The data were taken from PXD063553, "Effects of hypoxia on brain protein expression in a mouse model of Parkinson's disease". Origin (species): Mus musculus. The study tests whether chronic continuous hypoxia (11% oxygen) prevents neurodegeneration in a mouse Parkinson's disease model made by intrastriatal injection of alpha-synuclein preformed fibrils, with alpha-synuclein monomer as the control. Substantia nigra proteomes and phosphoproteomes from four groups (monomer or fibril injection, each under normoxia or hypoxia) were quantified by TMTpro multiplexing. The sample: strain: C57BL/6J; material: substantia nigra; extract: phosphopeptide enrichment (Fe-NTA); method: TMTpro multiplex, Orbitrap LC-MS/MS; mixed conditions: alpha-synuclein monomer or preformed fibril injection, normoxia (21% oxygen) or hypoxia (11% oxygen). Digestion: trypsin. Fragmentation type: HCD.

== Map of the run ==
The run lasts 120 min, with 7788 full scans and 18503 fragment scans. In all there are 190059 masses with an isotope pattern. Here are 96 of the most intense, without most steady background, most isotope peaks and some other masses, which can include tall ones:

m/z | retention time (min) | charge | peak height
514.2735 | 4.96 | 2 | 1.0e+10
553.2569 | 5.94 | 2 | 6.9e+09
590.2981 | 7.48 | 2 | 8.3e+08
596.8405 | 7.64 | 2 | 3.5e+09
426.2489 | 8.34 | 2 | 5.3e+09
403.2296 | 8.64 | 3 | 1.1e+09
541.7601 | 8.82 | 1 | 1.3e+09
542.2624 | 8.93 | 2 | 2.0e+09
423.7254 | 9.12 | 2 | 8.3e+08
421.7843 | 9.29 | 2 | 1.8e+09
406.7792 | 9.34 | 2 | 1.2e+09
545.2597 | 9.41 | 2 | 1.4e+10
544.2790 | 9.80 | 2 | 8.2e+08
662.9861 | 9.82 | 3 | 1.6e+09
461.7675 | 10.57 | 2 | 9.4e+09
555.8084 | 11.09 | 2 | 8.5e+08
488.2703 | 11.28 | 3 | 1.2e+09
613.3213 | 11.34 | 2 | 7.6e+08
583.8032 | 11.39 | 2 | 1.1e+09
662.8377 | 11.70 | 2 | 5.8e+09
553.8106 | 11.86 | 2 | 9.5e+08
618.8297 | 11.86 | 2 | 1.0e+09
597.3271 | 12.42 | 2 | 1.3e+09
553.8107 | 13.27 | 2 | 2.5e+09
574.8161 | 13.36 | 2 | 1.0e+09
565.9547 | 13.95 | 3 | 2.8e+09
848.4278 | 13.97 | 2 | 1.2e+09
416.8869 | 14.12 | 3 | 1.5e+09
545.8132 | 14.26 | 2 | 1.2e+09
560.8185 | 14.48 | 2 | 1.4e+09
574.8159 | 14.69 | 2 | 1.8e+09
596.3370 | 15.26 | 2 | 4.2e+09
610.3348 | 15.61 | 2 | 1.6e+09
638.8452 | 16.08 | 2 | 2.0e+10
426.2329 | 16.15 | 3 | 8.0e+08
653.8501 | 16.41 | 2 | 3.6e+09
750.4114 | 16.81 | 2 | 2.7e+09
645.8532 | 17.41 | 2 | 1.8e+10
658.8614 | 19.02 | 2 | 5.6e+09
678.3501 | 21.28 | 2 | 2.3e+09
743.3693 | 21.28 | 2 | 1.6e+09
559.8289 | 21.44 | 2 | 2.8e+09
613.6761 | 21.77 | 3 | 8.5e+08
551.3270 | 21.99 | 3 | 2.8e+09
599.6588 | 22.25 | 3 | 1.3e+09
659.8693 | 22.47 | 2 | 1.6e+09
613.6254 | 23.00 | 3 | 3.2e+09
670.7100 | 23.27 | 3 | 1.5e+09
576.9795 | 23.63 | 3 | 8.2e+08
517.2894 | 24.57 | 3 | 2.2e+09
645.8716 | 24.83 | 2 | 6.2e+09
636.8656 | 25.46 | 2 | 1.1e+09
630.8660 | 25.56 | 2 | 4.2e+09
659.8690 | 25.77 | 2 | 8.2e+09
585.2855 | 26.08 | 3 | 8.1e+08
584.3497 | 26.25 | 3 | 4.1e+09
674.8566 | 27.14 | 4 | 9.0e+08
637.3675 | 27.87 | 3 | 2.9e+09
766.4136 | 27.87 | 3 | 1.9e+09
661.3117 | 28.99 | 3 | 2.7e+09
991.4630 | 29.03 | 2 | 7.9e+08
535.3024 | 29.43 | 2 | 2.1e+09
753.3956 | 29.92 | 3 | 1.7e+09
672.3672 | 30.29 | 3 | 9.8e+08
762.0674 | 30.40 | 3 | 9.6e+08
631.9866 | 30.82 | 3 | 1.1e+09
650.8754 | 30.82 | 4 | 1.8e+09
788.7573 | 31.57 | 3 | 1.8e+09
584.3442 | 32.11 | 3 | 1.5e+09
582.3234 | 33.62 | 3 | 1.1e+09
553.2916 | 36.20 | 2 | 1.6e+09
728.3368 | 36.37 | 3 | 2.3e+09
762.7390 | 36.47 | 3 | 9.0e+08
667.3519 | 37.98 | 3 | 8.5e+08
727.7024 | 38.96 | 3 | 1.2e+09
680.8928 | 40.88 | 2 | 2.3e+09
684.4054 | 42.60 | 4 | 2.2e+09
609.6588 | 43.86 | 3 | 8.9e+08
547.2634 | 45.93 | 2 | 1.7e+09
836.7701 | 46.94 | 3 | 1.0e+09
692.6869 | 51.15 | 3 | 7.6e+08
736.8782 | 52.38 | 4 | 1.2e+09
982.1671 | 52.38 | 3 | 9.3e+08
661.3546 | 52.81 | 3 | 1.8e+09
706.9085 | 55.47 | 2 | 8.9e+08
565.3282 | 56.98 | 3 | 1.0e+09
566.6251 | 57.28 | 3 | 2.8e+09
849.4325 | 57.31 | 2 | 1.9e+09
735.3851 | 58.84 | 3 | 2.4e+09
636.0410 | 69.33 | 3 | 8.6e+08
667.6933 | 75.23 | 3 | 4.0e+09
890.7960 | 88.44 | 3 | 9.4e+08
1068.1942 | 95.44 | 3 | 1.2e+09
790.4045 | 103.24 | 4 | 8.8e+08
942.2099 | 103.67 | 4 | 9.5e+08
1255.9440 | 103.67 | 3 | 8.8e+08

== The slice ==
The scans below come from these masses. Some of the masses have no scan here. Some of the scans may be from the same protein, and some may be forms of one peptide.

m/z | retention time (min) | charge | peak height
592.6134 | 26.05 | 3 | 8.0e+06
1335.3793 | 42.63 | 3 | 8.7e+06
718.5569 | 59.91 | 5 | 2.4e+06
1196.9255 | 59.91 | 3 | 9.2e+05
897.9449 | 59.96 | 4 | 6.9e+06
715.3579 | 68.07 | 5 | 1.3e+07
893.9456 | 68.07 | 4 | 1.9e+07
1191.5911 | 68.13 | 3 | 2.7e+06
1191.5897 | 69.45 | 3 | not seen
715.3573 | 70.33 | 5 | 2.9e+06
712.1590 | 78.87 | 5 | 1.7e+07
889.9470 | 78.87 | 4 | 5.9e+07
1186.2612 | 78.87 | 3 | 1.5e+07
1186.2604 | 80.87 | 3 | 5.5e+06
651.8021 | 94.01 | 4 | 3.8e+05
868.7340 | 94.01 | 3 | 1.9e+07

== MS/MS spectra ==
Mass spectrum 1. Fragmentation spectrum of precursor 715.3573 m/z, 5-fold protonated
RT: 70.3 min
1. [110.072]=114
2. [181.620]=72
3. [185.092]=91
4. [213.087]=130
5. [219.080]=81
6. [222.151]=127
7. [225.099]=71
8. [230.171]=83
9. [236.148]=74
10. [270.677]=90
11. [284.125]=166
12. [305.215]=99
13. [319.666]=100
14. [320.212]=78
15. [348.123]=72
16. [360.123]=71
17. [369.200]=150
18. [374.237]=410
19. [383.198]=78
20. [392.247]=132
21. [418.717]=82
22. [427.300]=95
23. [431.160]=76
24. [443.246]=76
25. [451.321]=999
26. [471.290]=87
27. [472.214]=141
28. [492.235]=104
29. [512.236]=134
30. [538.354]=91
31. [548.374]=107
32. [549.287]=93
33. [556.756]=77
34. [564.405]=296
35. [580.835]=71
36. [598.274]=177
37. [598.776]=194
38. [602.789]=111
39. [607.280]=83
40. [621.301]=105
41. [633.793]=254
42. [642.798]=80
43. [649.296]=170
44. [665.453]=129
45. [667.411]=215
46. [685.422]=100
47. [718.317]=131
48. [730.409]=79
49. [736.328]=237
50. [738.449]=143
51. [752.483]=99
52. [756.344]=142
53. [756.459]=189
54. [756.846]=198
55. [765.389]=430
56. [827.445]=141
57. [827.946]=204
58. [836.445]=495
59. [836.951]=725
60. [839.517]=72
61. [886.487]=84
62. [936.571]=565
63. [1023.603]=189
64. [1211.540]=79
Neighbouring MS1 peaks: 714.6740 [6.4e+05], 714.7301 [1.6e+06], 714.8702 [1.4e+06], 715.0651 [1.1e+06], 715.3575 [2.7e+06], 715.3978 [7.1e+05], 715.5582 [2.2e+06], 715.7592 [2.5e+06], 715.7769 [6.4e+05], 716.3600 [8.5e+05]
What each peak is:
  451.321 y1
  564.405 y2
  665.453 y3
  752.483 y4
  839.517 y5
  936.571 y6
  1023.603 y7
  580.835 y8^2
  730.409 y11^2
  836.445 y13^2
  472.214 b1
  765.389 b4
  827.445 y13-18^2
  471.290 b2-98
  667.411 b4-98
  738.449 b5-98
  185.092 internal SP
  213.087 internal PD
  219.080 internal AM(+15.99)
  225.099 internal HS
  284.125 internal PDA
  348.123 internal AM(+15.99)E
  512.236 internal PDALD
  649.296 internal PDALDH
  110.072 imm. H
  305.215 tag ion
  827.946 y13-18^2 M+1
  836.951 y13^2 M+1
Interpretation: (+304.21)-S(+79.97)PPVAM(+15.99)ETASTGMAAVPDALDHSPSSTLK(+304.21) [almost certain, 99%]
From: Reticulon-1 (Rtn1, Q8K0T0)

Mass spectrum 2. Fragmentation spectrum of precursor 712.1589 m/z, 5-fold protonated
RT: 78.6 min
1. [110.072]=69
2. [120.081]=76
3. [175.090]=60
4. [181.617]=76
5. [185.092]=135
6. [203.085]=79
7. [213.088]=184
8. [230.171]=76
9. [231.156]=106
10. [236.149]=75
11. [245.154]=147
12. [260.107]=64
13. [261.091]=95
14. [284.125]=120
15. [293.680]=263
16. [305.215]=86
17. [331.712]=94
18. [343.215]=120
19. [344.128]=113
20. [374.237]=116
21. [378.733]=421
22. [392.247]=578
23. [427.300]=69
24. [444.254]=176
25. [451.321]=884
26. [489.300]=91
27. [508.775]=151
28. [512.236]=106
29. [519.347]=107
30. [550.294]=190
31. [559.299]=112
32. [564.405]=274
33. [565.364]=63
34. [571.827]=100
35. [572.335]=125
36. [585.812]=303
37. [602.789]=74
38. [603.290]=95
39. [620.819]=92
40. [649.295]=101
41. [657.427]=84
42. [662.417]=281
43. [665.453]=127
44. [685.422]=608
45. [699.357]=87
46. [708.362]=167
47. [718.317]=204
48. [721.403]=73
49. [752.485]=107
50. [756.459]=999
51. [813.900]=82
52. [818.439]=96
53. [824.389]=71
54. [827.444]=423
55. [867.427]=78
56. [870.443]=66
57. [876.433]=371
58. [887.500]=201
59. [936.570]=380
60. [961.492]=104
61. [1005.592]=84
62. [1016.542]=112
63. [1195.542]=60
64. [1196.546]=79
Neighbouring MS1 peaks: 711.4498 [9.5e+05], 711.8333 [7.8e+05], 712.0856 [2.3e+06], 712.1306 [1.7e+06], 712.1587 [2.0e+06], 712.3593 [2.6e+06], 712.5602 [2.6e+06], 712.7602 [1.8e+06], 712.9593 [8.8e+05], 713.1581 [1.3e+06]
Relative to scan 1, the neutral mass is about 15.99 Da lighter. Recurring here: that scan's y1, y2, y3, y4 and y6.
What each peak is:
  451.321 y1
  564.405 y2
  665.453 y3
  752.485 y4
  936.570 y6
  620.819 y8^2
  876.433 y13^2
  961.492 y15^2
  392.247 b1
  489.300 b2
  685.422 b4
  756.459 b5
  887.500 b6
  1016.542 b7
  1005.592 y7-98
  571.827 y8-98^2
  721.403 y11-98^2
  827.444 y13-98^2
  867.427 y13-18^2
  657.427 a4
  175.090 internal AM-28
  185.092 internal PS
  203.085 internal AM
  213.088 internal PD
  260.107 internal GMA
  261.091 internal ME
  284.125 internal PDA
  512.236 internal PDALD
  649.295 internal PDALDH
  110.072 imm. H
  305.215 tag ion
Interpretation: (+304.21)-SPPVAMETASTGMAAVPDALDHS(+79.97)PSSTLK(+304.21) [almost certain, 99%]
From: Reticulon-1 (Rtn1, Q8K0T0)

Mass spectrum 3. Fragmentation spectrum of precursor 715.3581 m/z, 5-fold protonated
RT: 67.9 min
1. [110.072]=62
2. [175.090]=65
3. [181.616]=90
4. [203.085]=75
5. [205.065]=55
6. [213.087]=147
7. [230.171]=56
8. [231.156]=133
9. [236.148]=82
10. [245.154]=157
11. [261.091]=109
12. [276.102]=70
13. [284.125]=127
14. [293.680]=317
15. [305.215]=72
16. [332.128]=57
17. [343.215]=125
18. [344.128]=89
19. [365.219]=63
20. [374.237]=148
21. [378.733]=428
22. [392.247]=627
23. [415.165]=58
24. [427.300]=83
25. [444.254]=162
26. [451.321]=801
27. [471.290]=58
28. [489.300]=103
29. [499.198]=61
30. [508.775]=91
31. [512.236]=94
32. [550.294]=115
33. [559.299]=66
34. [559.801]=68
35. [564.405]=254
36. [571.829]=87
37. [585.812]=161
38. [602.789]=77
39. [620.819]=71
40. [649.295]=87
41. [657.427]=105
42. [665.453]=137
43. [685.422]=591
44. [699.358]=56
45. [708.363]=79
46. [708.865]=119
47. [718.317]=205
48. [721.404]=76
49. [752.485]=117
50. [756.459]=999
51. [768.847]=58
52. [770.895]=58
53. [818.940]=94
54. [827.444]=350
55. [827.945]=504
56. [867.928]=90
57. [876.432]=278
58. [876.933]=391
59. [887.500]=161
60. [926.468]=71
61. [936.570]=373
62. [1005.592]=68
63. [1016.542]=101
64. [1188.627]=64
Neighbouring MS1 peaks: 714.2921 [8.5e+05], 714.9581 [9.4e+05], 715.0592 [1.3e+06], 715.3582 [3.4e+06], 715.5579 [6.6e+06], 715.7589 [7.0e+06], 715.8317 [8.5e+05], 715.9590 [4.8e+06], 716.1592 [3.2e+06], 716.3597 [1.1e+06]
Same precursor as scan 1, but 2 min earlier. A modification may sit on another residue here, which would move the fragments between the two sites. The peaks in common include that scan's y1, y2, y3, y4 and y6.
What each peak is:
  451.321 y1
  564.405 y2
  665.453 y3
  752.485 y4
  936.570 y6
  620.819 y8^2
  876.432 y13^2
  392.247 b1
  489.300 b2
  685.422 b4
  756.459 b5
  887.500 b6
  1016.542 b7
  1188.627 b9
  1005.592 y7-98
  571.829 y8-98^2
  721.404 y11-98^2
  827.444 y13-98^2
  471.290 b2-18
  657.427 a4
  175.090 internal AM-28
  203.085 internal AM
  205.065 internal GM(+15.99)
  213.087 internal PD
  261.091 internal ME
  276.102 internal GM(+15.99)A
  284.125 internal PDA
  332.128 internal AME
  365.219 internal PPVA
  512.236 internal PDALD
  649.295 internal PDALDH
  110.072 imm. H
  305.215 tag ion
  827.945 y13-98^2 M+1
  876.933 y13^2 M+1
Interpretation: (+304.21)-SPPVAMETASTGM(+15.99)AAVPDALDHS(+79.97)PSSTLK(+304.21) [almost certain, 99%]
From: Reticulon-1 (Rtn1, Q8K0T0)

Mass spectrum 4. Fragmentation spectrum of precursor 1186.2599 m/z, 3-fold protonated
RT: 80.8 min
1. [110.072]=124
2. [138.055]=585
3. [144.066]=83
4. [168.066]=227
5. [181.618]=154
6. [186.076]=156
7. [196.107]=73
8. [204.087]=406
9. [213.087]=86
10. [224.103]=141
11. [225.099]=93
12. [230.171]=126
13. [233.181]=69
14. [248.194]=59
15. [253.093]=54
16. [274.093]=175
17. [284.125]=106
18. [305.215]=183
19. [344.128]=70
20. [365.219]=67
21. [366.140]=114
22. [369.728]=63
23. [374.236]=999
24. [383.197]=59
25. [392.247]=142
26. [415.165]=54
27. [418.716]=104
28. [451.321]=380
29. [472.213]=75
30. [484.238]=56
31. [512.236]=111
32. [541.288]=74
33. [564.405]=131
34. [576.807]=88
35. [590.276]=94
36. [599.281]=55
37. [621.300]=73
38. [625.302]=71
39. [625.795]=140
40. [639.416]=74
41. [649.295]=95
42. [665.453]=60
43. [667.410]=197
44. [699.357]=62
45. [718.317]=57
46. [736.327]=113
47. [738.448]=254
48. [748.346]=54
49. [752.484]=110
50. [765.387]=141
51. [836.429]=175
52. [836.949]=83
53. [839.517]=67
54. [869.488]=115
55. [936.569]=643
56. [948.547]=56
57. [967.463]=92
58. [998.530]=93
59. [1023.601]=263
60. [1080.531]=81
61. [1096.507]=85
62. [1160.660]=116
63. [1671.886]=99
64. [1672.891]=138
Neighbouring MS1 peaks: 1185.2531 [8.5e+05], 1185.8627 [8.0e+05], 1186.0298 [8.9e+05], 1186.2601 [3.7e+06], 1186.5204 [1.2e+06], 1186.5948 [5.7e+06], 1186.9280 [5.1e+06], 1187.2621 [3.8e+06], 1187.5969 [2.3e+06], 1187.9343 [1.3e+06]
The same neutral mass as scan 2, at another charge, but 2 min later. A modification may sit on another residue here, which would move the fragments between the two sites. Recurring here: scan 2's y1, y2, y3, y4 and y6.
What each peak is:
  451.321 y1
  564.405 y2
  665.453 y3
  752.484 y4
  839.517 y5
  936.569 y6
  1023.601 y7
  1160.660 y8
  1671.886 y13
  472.213 b1
  765.387 b4
  836.429 b5
  967.463 b6
  1096.507 b7
  667.410 b4-98
  738.448 b5-98
  869.488 b6-98
  998.530 b7-98
  284.125 internal PDA
  365.219 internal PPVA
  512.236 internal PDALD
  625.302 internal PPVAME
  649.295 internal PDALDH
  110.072 imm. H
  305.215 tag ion
  1672.891 y13 M+1
Interpretation: (+304.21)-S(+79.97)PPVAMETASTGMAAVPDALDHSPSSTLK(+304.21) [almost certain, 99%]
From: Reticulon-1 (Rtn1, Q8K0T0)

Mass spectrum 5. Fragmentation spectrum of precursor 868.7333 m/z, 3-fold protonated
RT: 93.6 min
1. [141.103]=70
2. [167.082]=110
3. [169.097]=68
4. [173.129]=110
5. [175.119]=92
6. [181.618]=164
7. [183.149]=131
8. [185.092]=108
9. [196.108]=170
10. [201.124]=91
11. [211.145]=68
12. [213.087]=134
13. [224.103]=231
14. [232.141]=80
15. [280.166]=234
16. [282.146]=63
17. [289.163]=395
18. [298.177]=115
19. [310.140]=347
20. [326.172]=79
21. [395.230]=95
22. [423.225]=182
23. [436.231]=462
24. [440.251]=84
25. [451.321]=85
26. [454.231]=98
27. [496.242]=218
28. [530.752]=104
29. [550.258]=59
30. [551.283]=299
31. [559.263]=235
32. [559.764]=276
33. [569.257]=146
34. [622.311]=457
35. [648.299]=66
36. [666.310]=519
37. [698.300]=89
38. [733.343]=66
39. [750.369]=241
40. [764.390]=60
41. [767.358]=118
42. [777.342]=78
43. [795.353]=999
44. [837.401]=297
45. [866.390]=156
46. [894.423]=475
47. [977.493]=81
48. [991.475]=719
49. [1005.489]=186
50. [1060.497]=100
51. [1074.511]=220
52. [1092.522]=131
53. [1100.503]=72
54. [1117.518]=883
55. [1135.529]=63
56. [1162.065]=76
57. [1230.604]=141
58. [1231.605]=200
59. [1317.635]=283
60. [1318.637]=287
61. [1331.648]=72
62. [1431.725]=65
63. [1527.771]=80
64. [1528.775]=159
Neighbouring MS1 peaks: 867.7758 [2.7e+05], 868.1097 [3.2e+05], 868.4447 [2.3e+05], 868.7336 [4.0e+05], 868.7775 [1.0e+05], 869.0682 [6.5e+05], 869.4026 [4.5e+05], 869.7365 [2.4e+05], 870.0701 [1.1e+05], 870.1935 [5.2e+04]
What each peak is:
  175.119 y1
  232.141 y2
  289.163 y3
  436.231 y4
  622.311 y5
  750.369 y6
  837.401 y7
  894.423 y8
  991.475 y9
  496.242 y9^2
  185.092 b2
  282.146 b3
  733.343 y6-17
  1060.497 y10-98
  530.752 y10-98^2
  1117.518 y11-98
  559.263 y11-98^2
  1230.604 y12-98
  1317.635 y13-98
  1527.771 y15-98
  764.390 y15-98^2
  167.082 b2-18
  141.103 internal AP-28
  169.097 internal AP
  173.129 internal LS-28
  183.149 internal PL-28
  201.124 internal LS
  211.145 internal PL
  213.087 internal PD
  280.166 internal PLS-18
  298.177 internal PLS
  310.140 internal PPD
  326.172 internal PDL
  423.225 internal PPDL
  454.231 internal PDLQ
  551.283 internal PPDLQ
  569.257 internal PDLQD
  666.310 internal PPDLQD
  698.300 internal PDLQDE
  559.764 y11-98^2 M+1
  1231.605 y12-98 M+1
  1318.637 y13-98 M+1
Interpretation: (+42.01)-AAPPDLQDEPLSLGS(+79.97)PGSQWFGGR [almost certain, 99%]
From: Reticulon-1 (Rtn1, Q8K0T0)

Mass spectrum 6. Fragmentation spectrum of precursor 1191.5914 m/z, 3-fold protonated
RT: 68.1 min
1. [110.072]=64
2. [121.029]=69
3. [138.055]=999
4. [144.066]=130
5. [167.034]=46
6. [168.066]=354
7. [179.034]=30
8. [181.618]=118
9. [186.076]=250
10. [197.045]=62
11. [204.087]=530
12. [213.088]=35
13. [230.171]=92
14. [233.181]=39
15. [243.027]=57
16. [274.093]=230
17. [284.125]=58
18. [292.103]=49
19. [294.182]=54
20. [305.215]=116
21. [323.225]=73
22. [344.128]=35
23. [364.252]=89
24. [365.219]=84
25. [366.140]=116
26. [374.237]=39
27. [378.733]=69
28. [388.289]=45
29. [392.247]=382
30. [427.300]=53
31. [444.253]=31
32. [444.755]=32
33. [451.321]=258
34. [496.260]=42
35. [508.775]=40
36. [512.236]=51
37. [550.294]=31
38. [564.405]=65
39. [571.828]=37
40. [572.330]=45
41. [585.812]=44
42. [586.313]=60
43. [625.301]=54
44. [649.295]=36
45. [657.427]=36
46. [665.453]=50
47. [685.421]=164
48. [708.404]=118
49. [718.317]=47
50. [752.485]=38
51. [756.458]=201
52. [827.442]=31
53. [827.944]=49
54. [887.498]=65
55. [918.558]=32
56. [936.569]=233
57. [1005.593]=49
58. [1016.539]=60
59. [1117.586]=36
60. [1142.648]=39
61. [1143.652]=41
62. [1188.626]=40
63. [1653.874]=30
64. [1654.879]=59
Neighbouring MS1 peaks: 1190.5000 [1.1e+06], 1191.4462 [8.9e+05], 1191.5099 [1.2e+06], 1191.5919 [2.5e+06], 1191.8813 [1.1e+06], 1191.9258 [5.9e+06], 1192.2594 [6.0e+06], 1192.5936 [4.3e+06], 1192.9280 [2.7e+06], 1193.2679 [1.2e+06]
Same neutral mass as scan 3, in a different charge state and at about the same time. Recurring here: scan 3's b6, b7, b9, y1, y2, y3, y4 and y6.
What each peak is:
  451.321 y1
  564.405 y2
  665.453 y3
  752.485 y4
  936.569 y6
  392.247 b1
  685.421 b4
  756.458 b5
  887.498 b6
  1016.539 b7
  1117.586 b8
  1188.626 b9
  918.558 y6-18
  1005.593 y7-98
  1142.648 y8-98
  571.828 y8-98^2
  1653.874 y13-98
  827.442 y13-98^2
  364.252 a1
  657.427 a4
  284.125 internal PDA
  294.182 internal PPV
  365.219 internal PPVA
  496.260 internal PPVAM
  512.236 internal PDALD
  625.301 internal PPVAME
  649.295 internal PDALDH
  110.072 imm. H
  305.215 tag ion
  572.330 y8-98^2 M+1
  827.944 y13-98^2 M+1
  1143.652 y8-98 M+1
  1654.879 y13-98 M+1
Interpretation: (+304.21)-SPPVAMETASTGM(+15.99)AAVPDALDHS(+79.97)PSSTLK(+304.21) [almost certain, 99%]
From: Reticulon-1 (Rtn1, Q8K0T0)

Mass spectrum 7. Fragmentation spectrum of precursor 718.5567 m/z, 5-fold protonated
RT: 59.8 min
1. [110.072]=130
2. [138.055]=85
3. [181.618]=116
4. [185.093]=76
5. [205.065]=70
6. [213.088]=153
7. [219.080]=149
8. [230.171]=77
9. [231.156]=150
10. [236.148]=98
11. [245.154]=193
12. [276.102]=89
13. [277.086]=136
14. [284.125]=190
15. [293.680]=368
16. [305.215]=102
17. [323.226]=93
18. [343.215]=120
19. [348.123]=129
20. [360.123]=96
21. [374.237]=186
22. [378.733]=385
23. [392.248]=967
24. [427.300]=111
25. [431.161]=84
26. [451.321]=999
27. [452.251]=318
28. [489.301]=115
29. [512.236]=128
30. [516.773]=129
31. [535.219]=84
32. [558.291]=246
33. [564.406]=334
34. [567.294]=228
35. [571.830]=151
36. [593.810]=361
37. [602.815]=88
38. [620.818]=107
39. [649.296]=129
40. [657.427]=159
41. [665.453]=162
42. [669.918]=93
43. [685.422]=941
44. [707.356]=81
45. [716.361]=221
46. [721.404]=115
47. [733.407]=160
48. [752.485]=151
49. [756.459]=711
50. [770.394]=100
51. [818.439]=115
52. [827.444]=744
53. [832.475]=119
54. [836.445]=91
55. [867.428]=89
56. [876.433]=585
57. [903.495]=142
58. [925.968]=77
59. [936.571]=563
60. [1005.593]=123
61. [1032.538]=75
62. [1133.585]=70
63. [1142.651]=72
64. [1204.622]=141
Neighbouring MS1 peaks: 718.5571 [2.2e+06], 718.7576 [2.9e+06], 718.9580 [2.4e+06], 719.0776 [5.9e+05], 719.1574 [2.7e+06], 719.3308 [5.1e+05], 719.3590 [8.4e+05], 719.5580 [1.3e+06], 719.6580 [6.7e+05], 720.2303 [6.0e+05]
Compared with scan 3, the neutral mass is about 15.99 Da heavier. Recurring here: that scan's b5, y1, y2, y3, y4, y6, y8^2 and y13^2. Moved by the same mass: scan 3's b6 to 903.495, b7 to 1032.538, b9 to 1204.622.
What each peak is:
  451.321 y1
  564.406 y2
  665.453 y3
  752.485 y4
  936.571 y6
  620.818 y8^2
  770.394 y11^2
  876.433 y13^2
  925.968 y14^2
  392.248 b1
  489.301 b2
  685.422 b4
  756.459 b5
  903.495 b6
  1032.538 b7
  1133.585 b8
  1204.622 b9
  1005.593 y7-98
  1142.651 y8-98
  571.830 y8-98^2
  721.404 y11-98^2
  827.444 y13-98^2
  867.428 y13-18^2
  657.427 a4
  185.093 internal PS
  205.065 internal GM(+15.99)
  213.088 internal PD
  219.080 internal AM(+15.99)
  276.102 internal GM(+15.99)A
  277.086 internal M(+15.99)E
  284.125 internal PDA
  348.123 internal AM(+15.99)E
  512.236 internal PDALD
  649.296 internal PDALDH
  110.072 imm. H
  305.215 tag ion
Interpretation: (+304.21)-SPPVAM(+15.99)ETASTGM(+15.99)AAVPDALDHS(+79.97)PSSTLK(+304.21) [almost certain, 99%]
From: Reticulon-1 (Rtn1, Q8K0T0)

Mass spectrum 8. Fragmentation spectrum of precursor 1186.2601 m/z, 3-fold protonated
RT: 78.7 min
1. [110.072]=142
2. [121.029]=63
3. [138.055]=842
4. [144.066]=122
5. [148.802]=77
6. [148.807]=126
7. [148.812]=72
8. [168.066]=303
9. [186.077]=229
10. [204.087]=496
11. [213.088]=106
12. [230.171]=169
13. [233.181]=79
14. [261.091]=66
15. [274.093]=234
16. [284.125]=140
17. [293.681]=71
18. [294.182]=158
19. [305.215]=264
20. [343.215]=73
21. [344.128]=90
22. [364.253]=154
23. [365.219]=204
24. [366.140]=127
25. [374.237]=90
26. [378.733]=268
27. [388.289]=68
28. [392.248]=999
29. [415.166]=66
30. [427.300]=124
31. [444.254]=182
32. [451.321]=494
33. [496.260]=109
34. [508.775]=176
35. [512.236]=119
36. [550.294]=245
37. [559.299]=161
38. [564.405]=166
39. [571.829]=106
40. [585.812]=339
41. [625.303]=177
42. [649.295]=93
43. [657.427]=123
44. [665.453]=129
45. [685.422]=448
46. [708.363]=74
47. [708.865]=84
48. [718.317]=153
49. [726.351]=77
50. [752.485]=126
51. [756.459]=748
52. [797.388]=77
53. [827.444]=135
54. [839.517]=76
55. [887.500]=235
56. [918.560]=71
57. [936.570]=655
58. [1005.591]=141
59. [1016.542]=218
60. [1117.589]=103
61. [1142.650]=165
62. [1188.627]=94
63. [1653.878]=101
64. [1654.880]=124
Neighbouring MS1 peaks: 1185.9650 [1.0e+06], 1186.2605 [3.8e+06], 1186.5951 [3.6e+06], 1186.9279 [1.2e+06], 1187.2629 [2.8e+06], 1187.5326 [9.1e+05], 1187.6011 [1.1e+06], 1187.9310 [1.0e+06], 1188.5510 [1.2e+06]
Same neutral mass as scan 2, at another charge and at about the same time. Shared peaks include that scan's b5, b6, b7, y1, y2, y3, y4 and y6.
What each peak is:
  451.321 y1
  564.405 y2
  665.453 y3
  752.485 y4
  839.517 y5
  936.570 y6
  392.248 b1
  685.422 b4
  756.459 b5
  887.500 b6
  1016.542 b7
  1117.589 b8
  1188.627 b9
  918.560 y6-18
  1005.591 y7-98
  1142.650 y8-98
  571.829 y8-98^2
  1653.878 y13-98
  827.444 y13-98^2
  364.253 a1
  657.427 a4
  213.088 internal PD
  261.091 internal ME
  284.125 internal PDA
  294.182 internal PPV
  365.219 internal PPVA
  496.260 internal PPVAM
  512.236 internal PDALD
  625.303 internal PPVAME
  649.295 internal PDALDH
  110.072 imm. H
  305.215 tag ion
  1654.880 y13-98 M+1
Interpretation: (+304.21)-SPPVAMETASTGMAAVPDALDHS(+79.97)PSSTLK(+304.21) [almost certain, 99%]
From: Reticulon-1 (Rtn1, Q8K0T0)

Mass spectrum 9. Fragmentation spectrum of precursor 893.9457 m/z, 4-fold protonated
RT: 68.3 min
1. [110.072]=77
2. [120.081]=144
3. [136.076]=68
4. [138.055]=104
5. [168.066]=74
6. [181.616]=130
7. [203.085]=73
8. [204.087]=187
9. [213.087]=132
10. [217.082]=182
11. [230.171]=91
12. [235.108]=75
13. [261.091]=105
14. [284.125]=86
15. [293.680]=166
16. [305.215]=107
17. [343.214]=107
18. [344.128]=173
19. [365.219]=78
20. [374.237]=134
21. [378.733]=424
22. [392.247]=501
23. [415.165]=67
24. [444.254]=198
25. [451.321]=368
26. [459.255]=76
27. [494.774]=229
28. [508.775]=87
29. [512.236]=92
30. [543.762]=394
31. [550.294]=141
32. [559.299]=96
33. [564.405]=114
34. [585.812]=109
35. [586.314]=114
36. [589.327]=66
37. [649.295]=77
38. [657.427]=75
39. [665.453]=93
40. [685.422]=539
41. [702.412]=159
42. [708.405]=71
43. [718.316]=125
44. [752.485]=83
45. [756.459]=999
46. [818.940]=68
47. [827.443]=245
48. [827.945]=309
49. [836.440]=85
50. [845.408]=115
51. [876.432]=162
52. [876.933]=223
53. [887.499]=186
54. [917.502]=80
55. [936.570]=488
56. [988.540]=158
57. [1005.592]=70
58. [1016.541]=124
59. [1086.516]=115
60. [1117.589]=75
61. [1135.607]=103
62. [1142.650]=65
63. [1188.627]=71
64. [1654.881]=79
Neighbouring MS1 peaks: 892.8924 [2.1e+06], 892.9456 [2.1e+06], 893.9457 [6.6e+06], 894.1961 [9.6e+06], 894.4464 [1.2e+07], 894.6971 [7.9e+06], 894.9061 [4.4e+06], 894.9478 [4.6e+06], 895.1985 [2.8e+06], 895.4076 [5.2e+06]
Same neutral mass as scan 3, at another charge and at about the same time. Shared peaks include that scan's b7, b9, y1, y2, y3, y4, y6 and y13^2.
What each peak is:
  451.321 y1
  564.405 y2
  665.453 y3
  752.485 y4
  936.570 y6
  876.432 y13^2
  392.247 b1
  685.422 b4
  756.459 b5
  887.499 b6
  1016.541 b7
  1117.589 b8
  1188.627 b9
  1005.592 y7-98
  1142.650 y8-98
  827.443 y13-98^2
  657.427 a4
  203.085 internal AM
  213.087 internal PD
  261.091 internal ME
  284.125 internal PDA
  365.219 internal PPVA
  512.236 internal PDALD
  649.295 internal PDALDH
  110.072 imm. H
  305.215 tag ion
  827.945 y13-98^2 M+1
  876.933 y13^2 M+1
Interpretation: (+304.21)-SPPVAMETASTGM(+15.99)AAVPDALDHS(+79.97)PSSTLK(+304.21) [almost certain, 99%]
From: Reticulon-1 (Rtn1, Q8K0T0)

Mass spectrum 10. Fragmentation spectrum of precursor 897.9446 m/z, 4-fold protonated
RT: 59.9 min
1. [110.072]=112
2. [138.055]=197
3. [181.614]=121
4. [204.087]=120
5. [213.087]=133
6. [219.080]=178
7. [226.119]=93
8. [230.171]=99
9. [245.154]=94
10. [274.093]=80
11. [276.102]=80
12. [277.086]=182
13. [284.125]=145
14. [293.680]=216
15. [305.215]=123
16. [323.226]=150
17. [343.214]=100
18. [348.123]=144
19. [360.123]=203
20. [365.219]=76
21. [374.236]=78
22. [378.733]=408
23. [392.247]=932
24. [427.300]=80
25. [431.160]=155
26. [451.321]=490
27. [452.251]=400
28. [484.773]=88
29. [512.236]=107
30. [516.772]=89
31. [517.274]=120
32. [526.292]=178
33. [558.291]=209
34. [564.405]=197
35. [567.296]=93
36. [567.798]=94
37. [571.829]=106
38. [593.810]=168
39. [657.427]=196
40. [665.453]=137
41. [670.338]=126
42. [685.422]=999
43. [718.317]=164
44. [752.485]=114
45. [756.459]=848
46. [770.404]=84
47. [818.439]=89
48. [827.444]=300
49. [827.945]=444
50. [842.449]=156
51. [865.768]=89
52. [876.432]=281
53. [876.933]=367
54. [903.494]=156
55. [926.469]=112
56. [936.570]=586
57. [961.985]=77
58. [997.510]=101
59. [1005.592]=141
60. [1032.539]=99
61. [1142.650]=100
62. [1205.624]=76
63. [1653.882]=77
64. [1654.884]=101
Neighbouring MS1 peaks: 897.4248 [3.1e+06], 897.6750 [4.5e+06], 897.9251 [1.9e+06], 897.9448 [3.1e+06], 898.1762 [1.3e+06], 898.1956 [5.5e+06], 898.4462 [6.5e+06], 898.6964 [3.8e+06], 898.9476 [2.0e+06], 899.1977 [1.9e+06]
The same neutral mass as scan 7, at another charge and at about the same time. Shared peaks include that scan's b6, b7, y1, y2, y3, y4, y6 and y13^2.
What each peak is:
  451.321 y1
  564.405 y2
  665.453 y3
  752.485 y4
  936.570 y6
  876.432 y13^2
  392.247 b1
  685.422 b4
  756.459 b5
  903.494 b6
  1032.539 b7
  1005.592 y7-98
  1142.650 y8-98
  571.829 y8-98^2
  1653.882 y13-98
  827.444 y13-98^2
  657.427 a4
  213.087 internal PD
  219.080 internal AM(+15.99)
  276.102 internal GM(+15.99)A
  277.086 internal M(+15.99)E
  284.125 internal PDA
  348.123 internal AM(+15.99)E
  365.219 internal PPVA
  512.236 internal PDALD
  110.072 imm. H
  305.215 tag ion
  827.945 y13-98^2 M+1
  876.933 y13^2 M+1
  1654.884 y13-98 M+1
Interpretation: (+304.21)-SPPVAM(+15.99)ETASTGM(+15.99)AAVPDALDHS(+79.97)PSSTLK(+304.21) [almost certain, 99%]
From: Reticulon-1 (Rtn1, Q8K0T0)

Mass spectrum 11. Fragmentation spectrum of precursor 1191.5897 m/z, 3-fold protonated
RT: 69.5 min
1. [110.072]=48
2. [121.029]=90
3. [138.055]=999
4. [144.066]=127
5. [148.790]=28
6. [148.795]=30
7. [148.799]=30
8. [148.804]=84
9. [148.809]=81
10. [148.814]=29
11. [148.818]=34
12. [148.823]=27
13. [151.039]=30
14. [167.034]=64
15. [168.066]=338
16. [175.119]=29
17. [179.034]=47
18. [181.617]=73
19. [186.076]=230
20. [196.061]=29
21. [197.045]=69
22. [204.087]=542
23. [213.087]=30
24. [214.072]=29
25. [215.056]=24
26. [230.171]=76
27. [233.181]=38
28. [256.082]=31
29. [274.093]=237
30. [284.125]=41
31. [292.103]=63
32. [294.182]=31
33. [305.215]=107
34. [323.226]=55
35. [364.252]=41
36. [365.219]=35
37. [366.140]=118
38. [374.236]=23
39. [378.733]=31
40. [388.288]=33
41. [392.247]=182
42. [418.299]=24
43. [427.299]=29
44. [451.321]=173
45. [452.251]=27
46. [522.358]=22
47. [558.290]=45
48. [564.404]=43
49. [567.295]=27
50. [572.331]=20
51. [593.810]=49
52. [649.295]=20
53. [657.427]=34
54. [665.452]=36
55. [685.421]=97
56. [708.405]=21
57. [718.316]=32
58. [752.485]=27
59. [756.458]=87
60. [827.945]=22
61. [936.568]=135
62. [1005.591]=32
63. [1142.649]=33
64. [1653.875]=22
The same neutral mass as scan 1, in a different charge state. A modification may sit on another residue here, which would move the fragments between the two sites. Recurring here: that scan's y1, y2, y3, y4 and y6.
What each peak is:
  451.321 y1
  564.404 y2
  665.452 y3
  752.485 y4
  936.568 y6
  392.247 b1
  685.421 b4
  756.458 b5
  1005.591 y7-98
  1142.649 y8-98
  1653.875 y13-98
  364.252 a1
  657.427 a4
  110.072 imm. H
  305.215 tag ion
Interpretation: (+304.21)-SPPVAM(+15.99)ETASTGMAAVPDALDHS(+79.97)PSSTLK(+304.21) [highly likely, 85%]
From: Reticulon-1 (Rtn1, Q8K0T0)

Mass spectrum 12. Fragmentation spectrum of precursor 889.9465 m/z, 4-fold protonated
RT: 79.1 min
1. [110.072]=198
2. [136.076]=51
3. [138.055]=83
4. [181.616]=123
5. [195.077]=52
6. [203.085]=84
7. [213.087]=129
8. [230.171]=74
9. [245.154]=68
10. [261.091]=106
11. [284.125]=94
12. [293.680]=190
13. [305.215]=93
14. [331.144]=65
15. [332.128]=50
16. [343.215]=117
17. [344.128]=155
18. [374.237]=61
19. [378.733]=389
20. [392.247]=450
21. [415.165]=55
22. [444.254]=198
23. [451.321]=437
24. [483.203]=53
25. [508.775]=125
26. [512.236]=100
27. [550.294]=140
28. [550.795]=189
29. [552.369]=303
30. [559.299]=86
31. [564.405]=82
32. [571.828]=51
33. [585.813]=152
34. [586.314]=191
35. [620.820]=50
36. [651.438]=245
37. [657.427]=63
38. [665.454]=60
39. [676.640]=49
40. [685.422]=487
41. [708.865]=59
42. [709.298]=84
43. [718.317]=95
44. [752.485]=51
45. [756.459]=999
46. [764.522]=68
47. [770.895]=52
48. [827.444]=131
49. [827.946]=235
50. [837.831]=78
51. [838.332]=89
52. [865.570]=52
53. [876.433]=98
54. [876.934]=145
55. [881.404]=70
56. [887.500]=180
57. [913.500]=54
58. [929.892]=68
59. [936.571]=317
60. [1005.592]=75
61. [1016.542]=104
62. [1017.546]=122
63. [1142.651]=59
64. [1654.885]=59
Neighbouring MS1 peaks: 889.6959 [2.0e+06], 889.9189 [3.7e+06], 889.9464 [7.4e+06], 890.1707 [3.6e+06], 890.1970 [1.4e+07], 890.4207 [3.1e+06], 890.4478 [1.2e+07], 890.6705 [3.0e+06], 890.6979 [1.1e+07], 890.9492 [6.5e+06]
The same neutral mass as scan 4, at another charge, but 2 min earlier. A modification may sit on another residue here, which would move the fragments between the two sites. Shared peaks include scan 4's y1, y2, y3, y4 and y6.
What each peak is:
  451.321 y1
  564.405 y2
  665.454 y3
  752.485 y4
  936.571 y6
  620.820 y8^2
  876.433 y13^2
  392.247 b1
  685.422 b4
  756.459 b5
  887.500 b6
  1016.542 b7
  1005.592 y7-98
  1142.651 y8-98
  571.828 y8-98^2
  827.444 y13-98^2
  657.427 a4
  203.085 internal AM
  213.087 internal PD
  261.091 internal ME
  284.125 internal PDA
  331.144 internal GMAA
  332.128 internal AME
  512.236 internal PDALD
  110.072 imm. H
  305.215 tag ion
  827.946 y13-98^2 M+1
  876.934 y13^2 M+1
  1017.546 b7 M+1
Interpretation: (+304.21)-SPPVAMETASTGMAAVPDALDHS(+79.97)PSSTLK(+304.21) [highly likely, 90%]
From: Reticulon-1 (Rtn1, Q8K0T0)

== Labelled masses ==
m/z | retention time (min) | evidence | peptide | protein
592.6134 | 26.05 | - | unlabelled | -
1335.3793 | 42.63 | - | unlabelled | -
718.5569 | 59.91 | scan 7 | (+304.21)-SPPVAM(+15.99)ETASTGM(+15.99)AAVPDALDHS(+79.97)PSSTLK(+304.21) | Rtn1
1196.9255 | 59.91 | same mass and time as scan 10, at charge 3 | (+304.21)-SPPVAM(+15.99)ETASTGM(+15.99)AAVPDALDHS(+79.97)PSSTLK(+304.21) | Rtn1
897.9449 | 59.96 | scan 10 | (+304.21)-SPPVAM(+15.99)ETASTGM(+15.99)AAVPDALDHS(+79.97)PSSTLK(+304.21) | Rtn1
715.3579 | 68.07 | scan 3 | (+304.21)-SPPVAMETASTGM(+15.99)AAVPDALDHS(+79.97)PSSTLK(+304.21) | Rtn1
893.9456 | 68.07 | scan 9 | (+304.21)-SPPVAMETASTGM(+15.99)AAVPDALDHS(+79.97)PSSTLK(+304.21) | Rtn1
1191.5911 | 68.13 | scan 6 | (+304.21)-SPPVAMETASTGM(+15.99)AAVPDALDHS(+79.97)PSSTLK(+304.21) | Rtn1
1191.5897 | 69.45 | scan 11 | (+304.21)-SPPVAM(+15.99)ETASTGMAAVPDALDHS(+79.97)PSSTLK(+304.21) | Rtn1
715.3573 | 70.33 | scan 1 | (+304.21)-S(+79.97)PPVAM(+15.99)ETASTGMAAVPDALDHSPSSTLK(+304.21) | Rtn1
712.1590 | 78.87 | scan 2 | (+304.21)-SPPVAMETASTGMAAVPDALDHS(+79.97)PSSTLK(+304.21) | Rtn1
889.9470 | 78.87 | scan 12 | (+304.21)-SPPVAMETASTGMAAVPDALDHS(+79.97)PSSTLK(+304.21) | Rtn1
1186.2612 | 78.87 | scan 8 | (+304.21)-SPPVAMETASTGMAAVPDALDHS(+79.97)PSSTLK(+304.21) | Rtn1
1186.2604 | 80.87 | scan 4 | (+304.21)-S(+79.97)PPVAMETASTGMAAVPDALDHSPSSTLK(+304.21) | Rtn1
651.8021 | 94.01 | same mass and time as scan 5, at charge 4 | (+42.01)-AAPPDLQDEPLSLGS(+79.97)PGSQWFGGR | Rtn1
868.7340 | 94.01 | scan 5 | (+42.01)-AAPPDLQDEPLSLGS(+79.97)PGSQWFGGR | Rtn1

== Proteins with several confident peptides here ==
- Scans 1, 2, 3, 4, 5, 6, 7, 8, 9, 10, 11 and 12: 2 peptides of Reticulon-1 (Rtn1, Q8K0T0). These scans cover residues 2-25 and 70-98 of its 780 residues.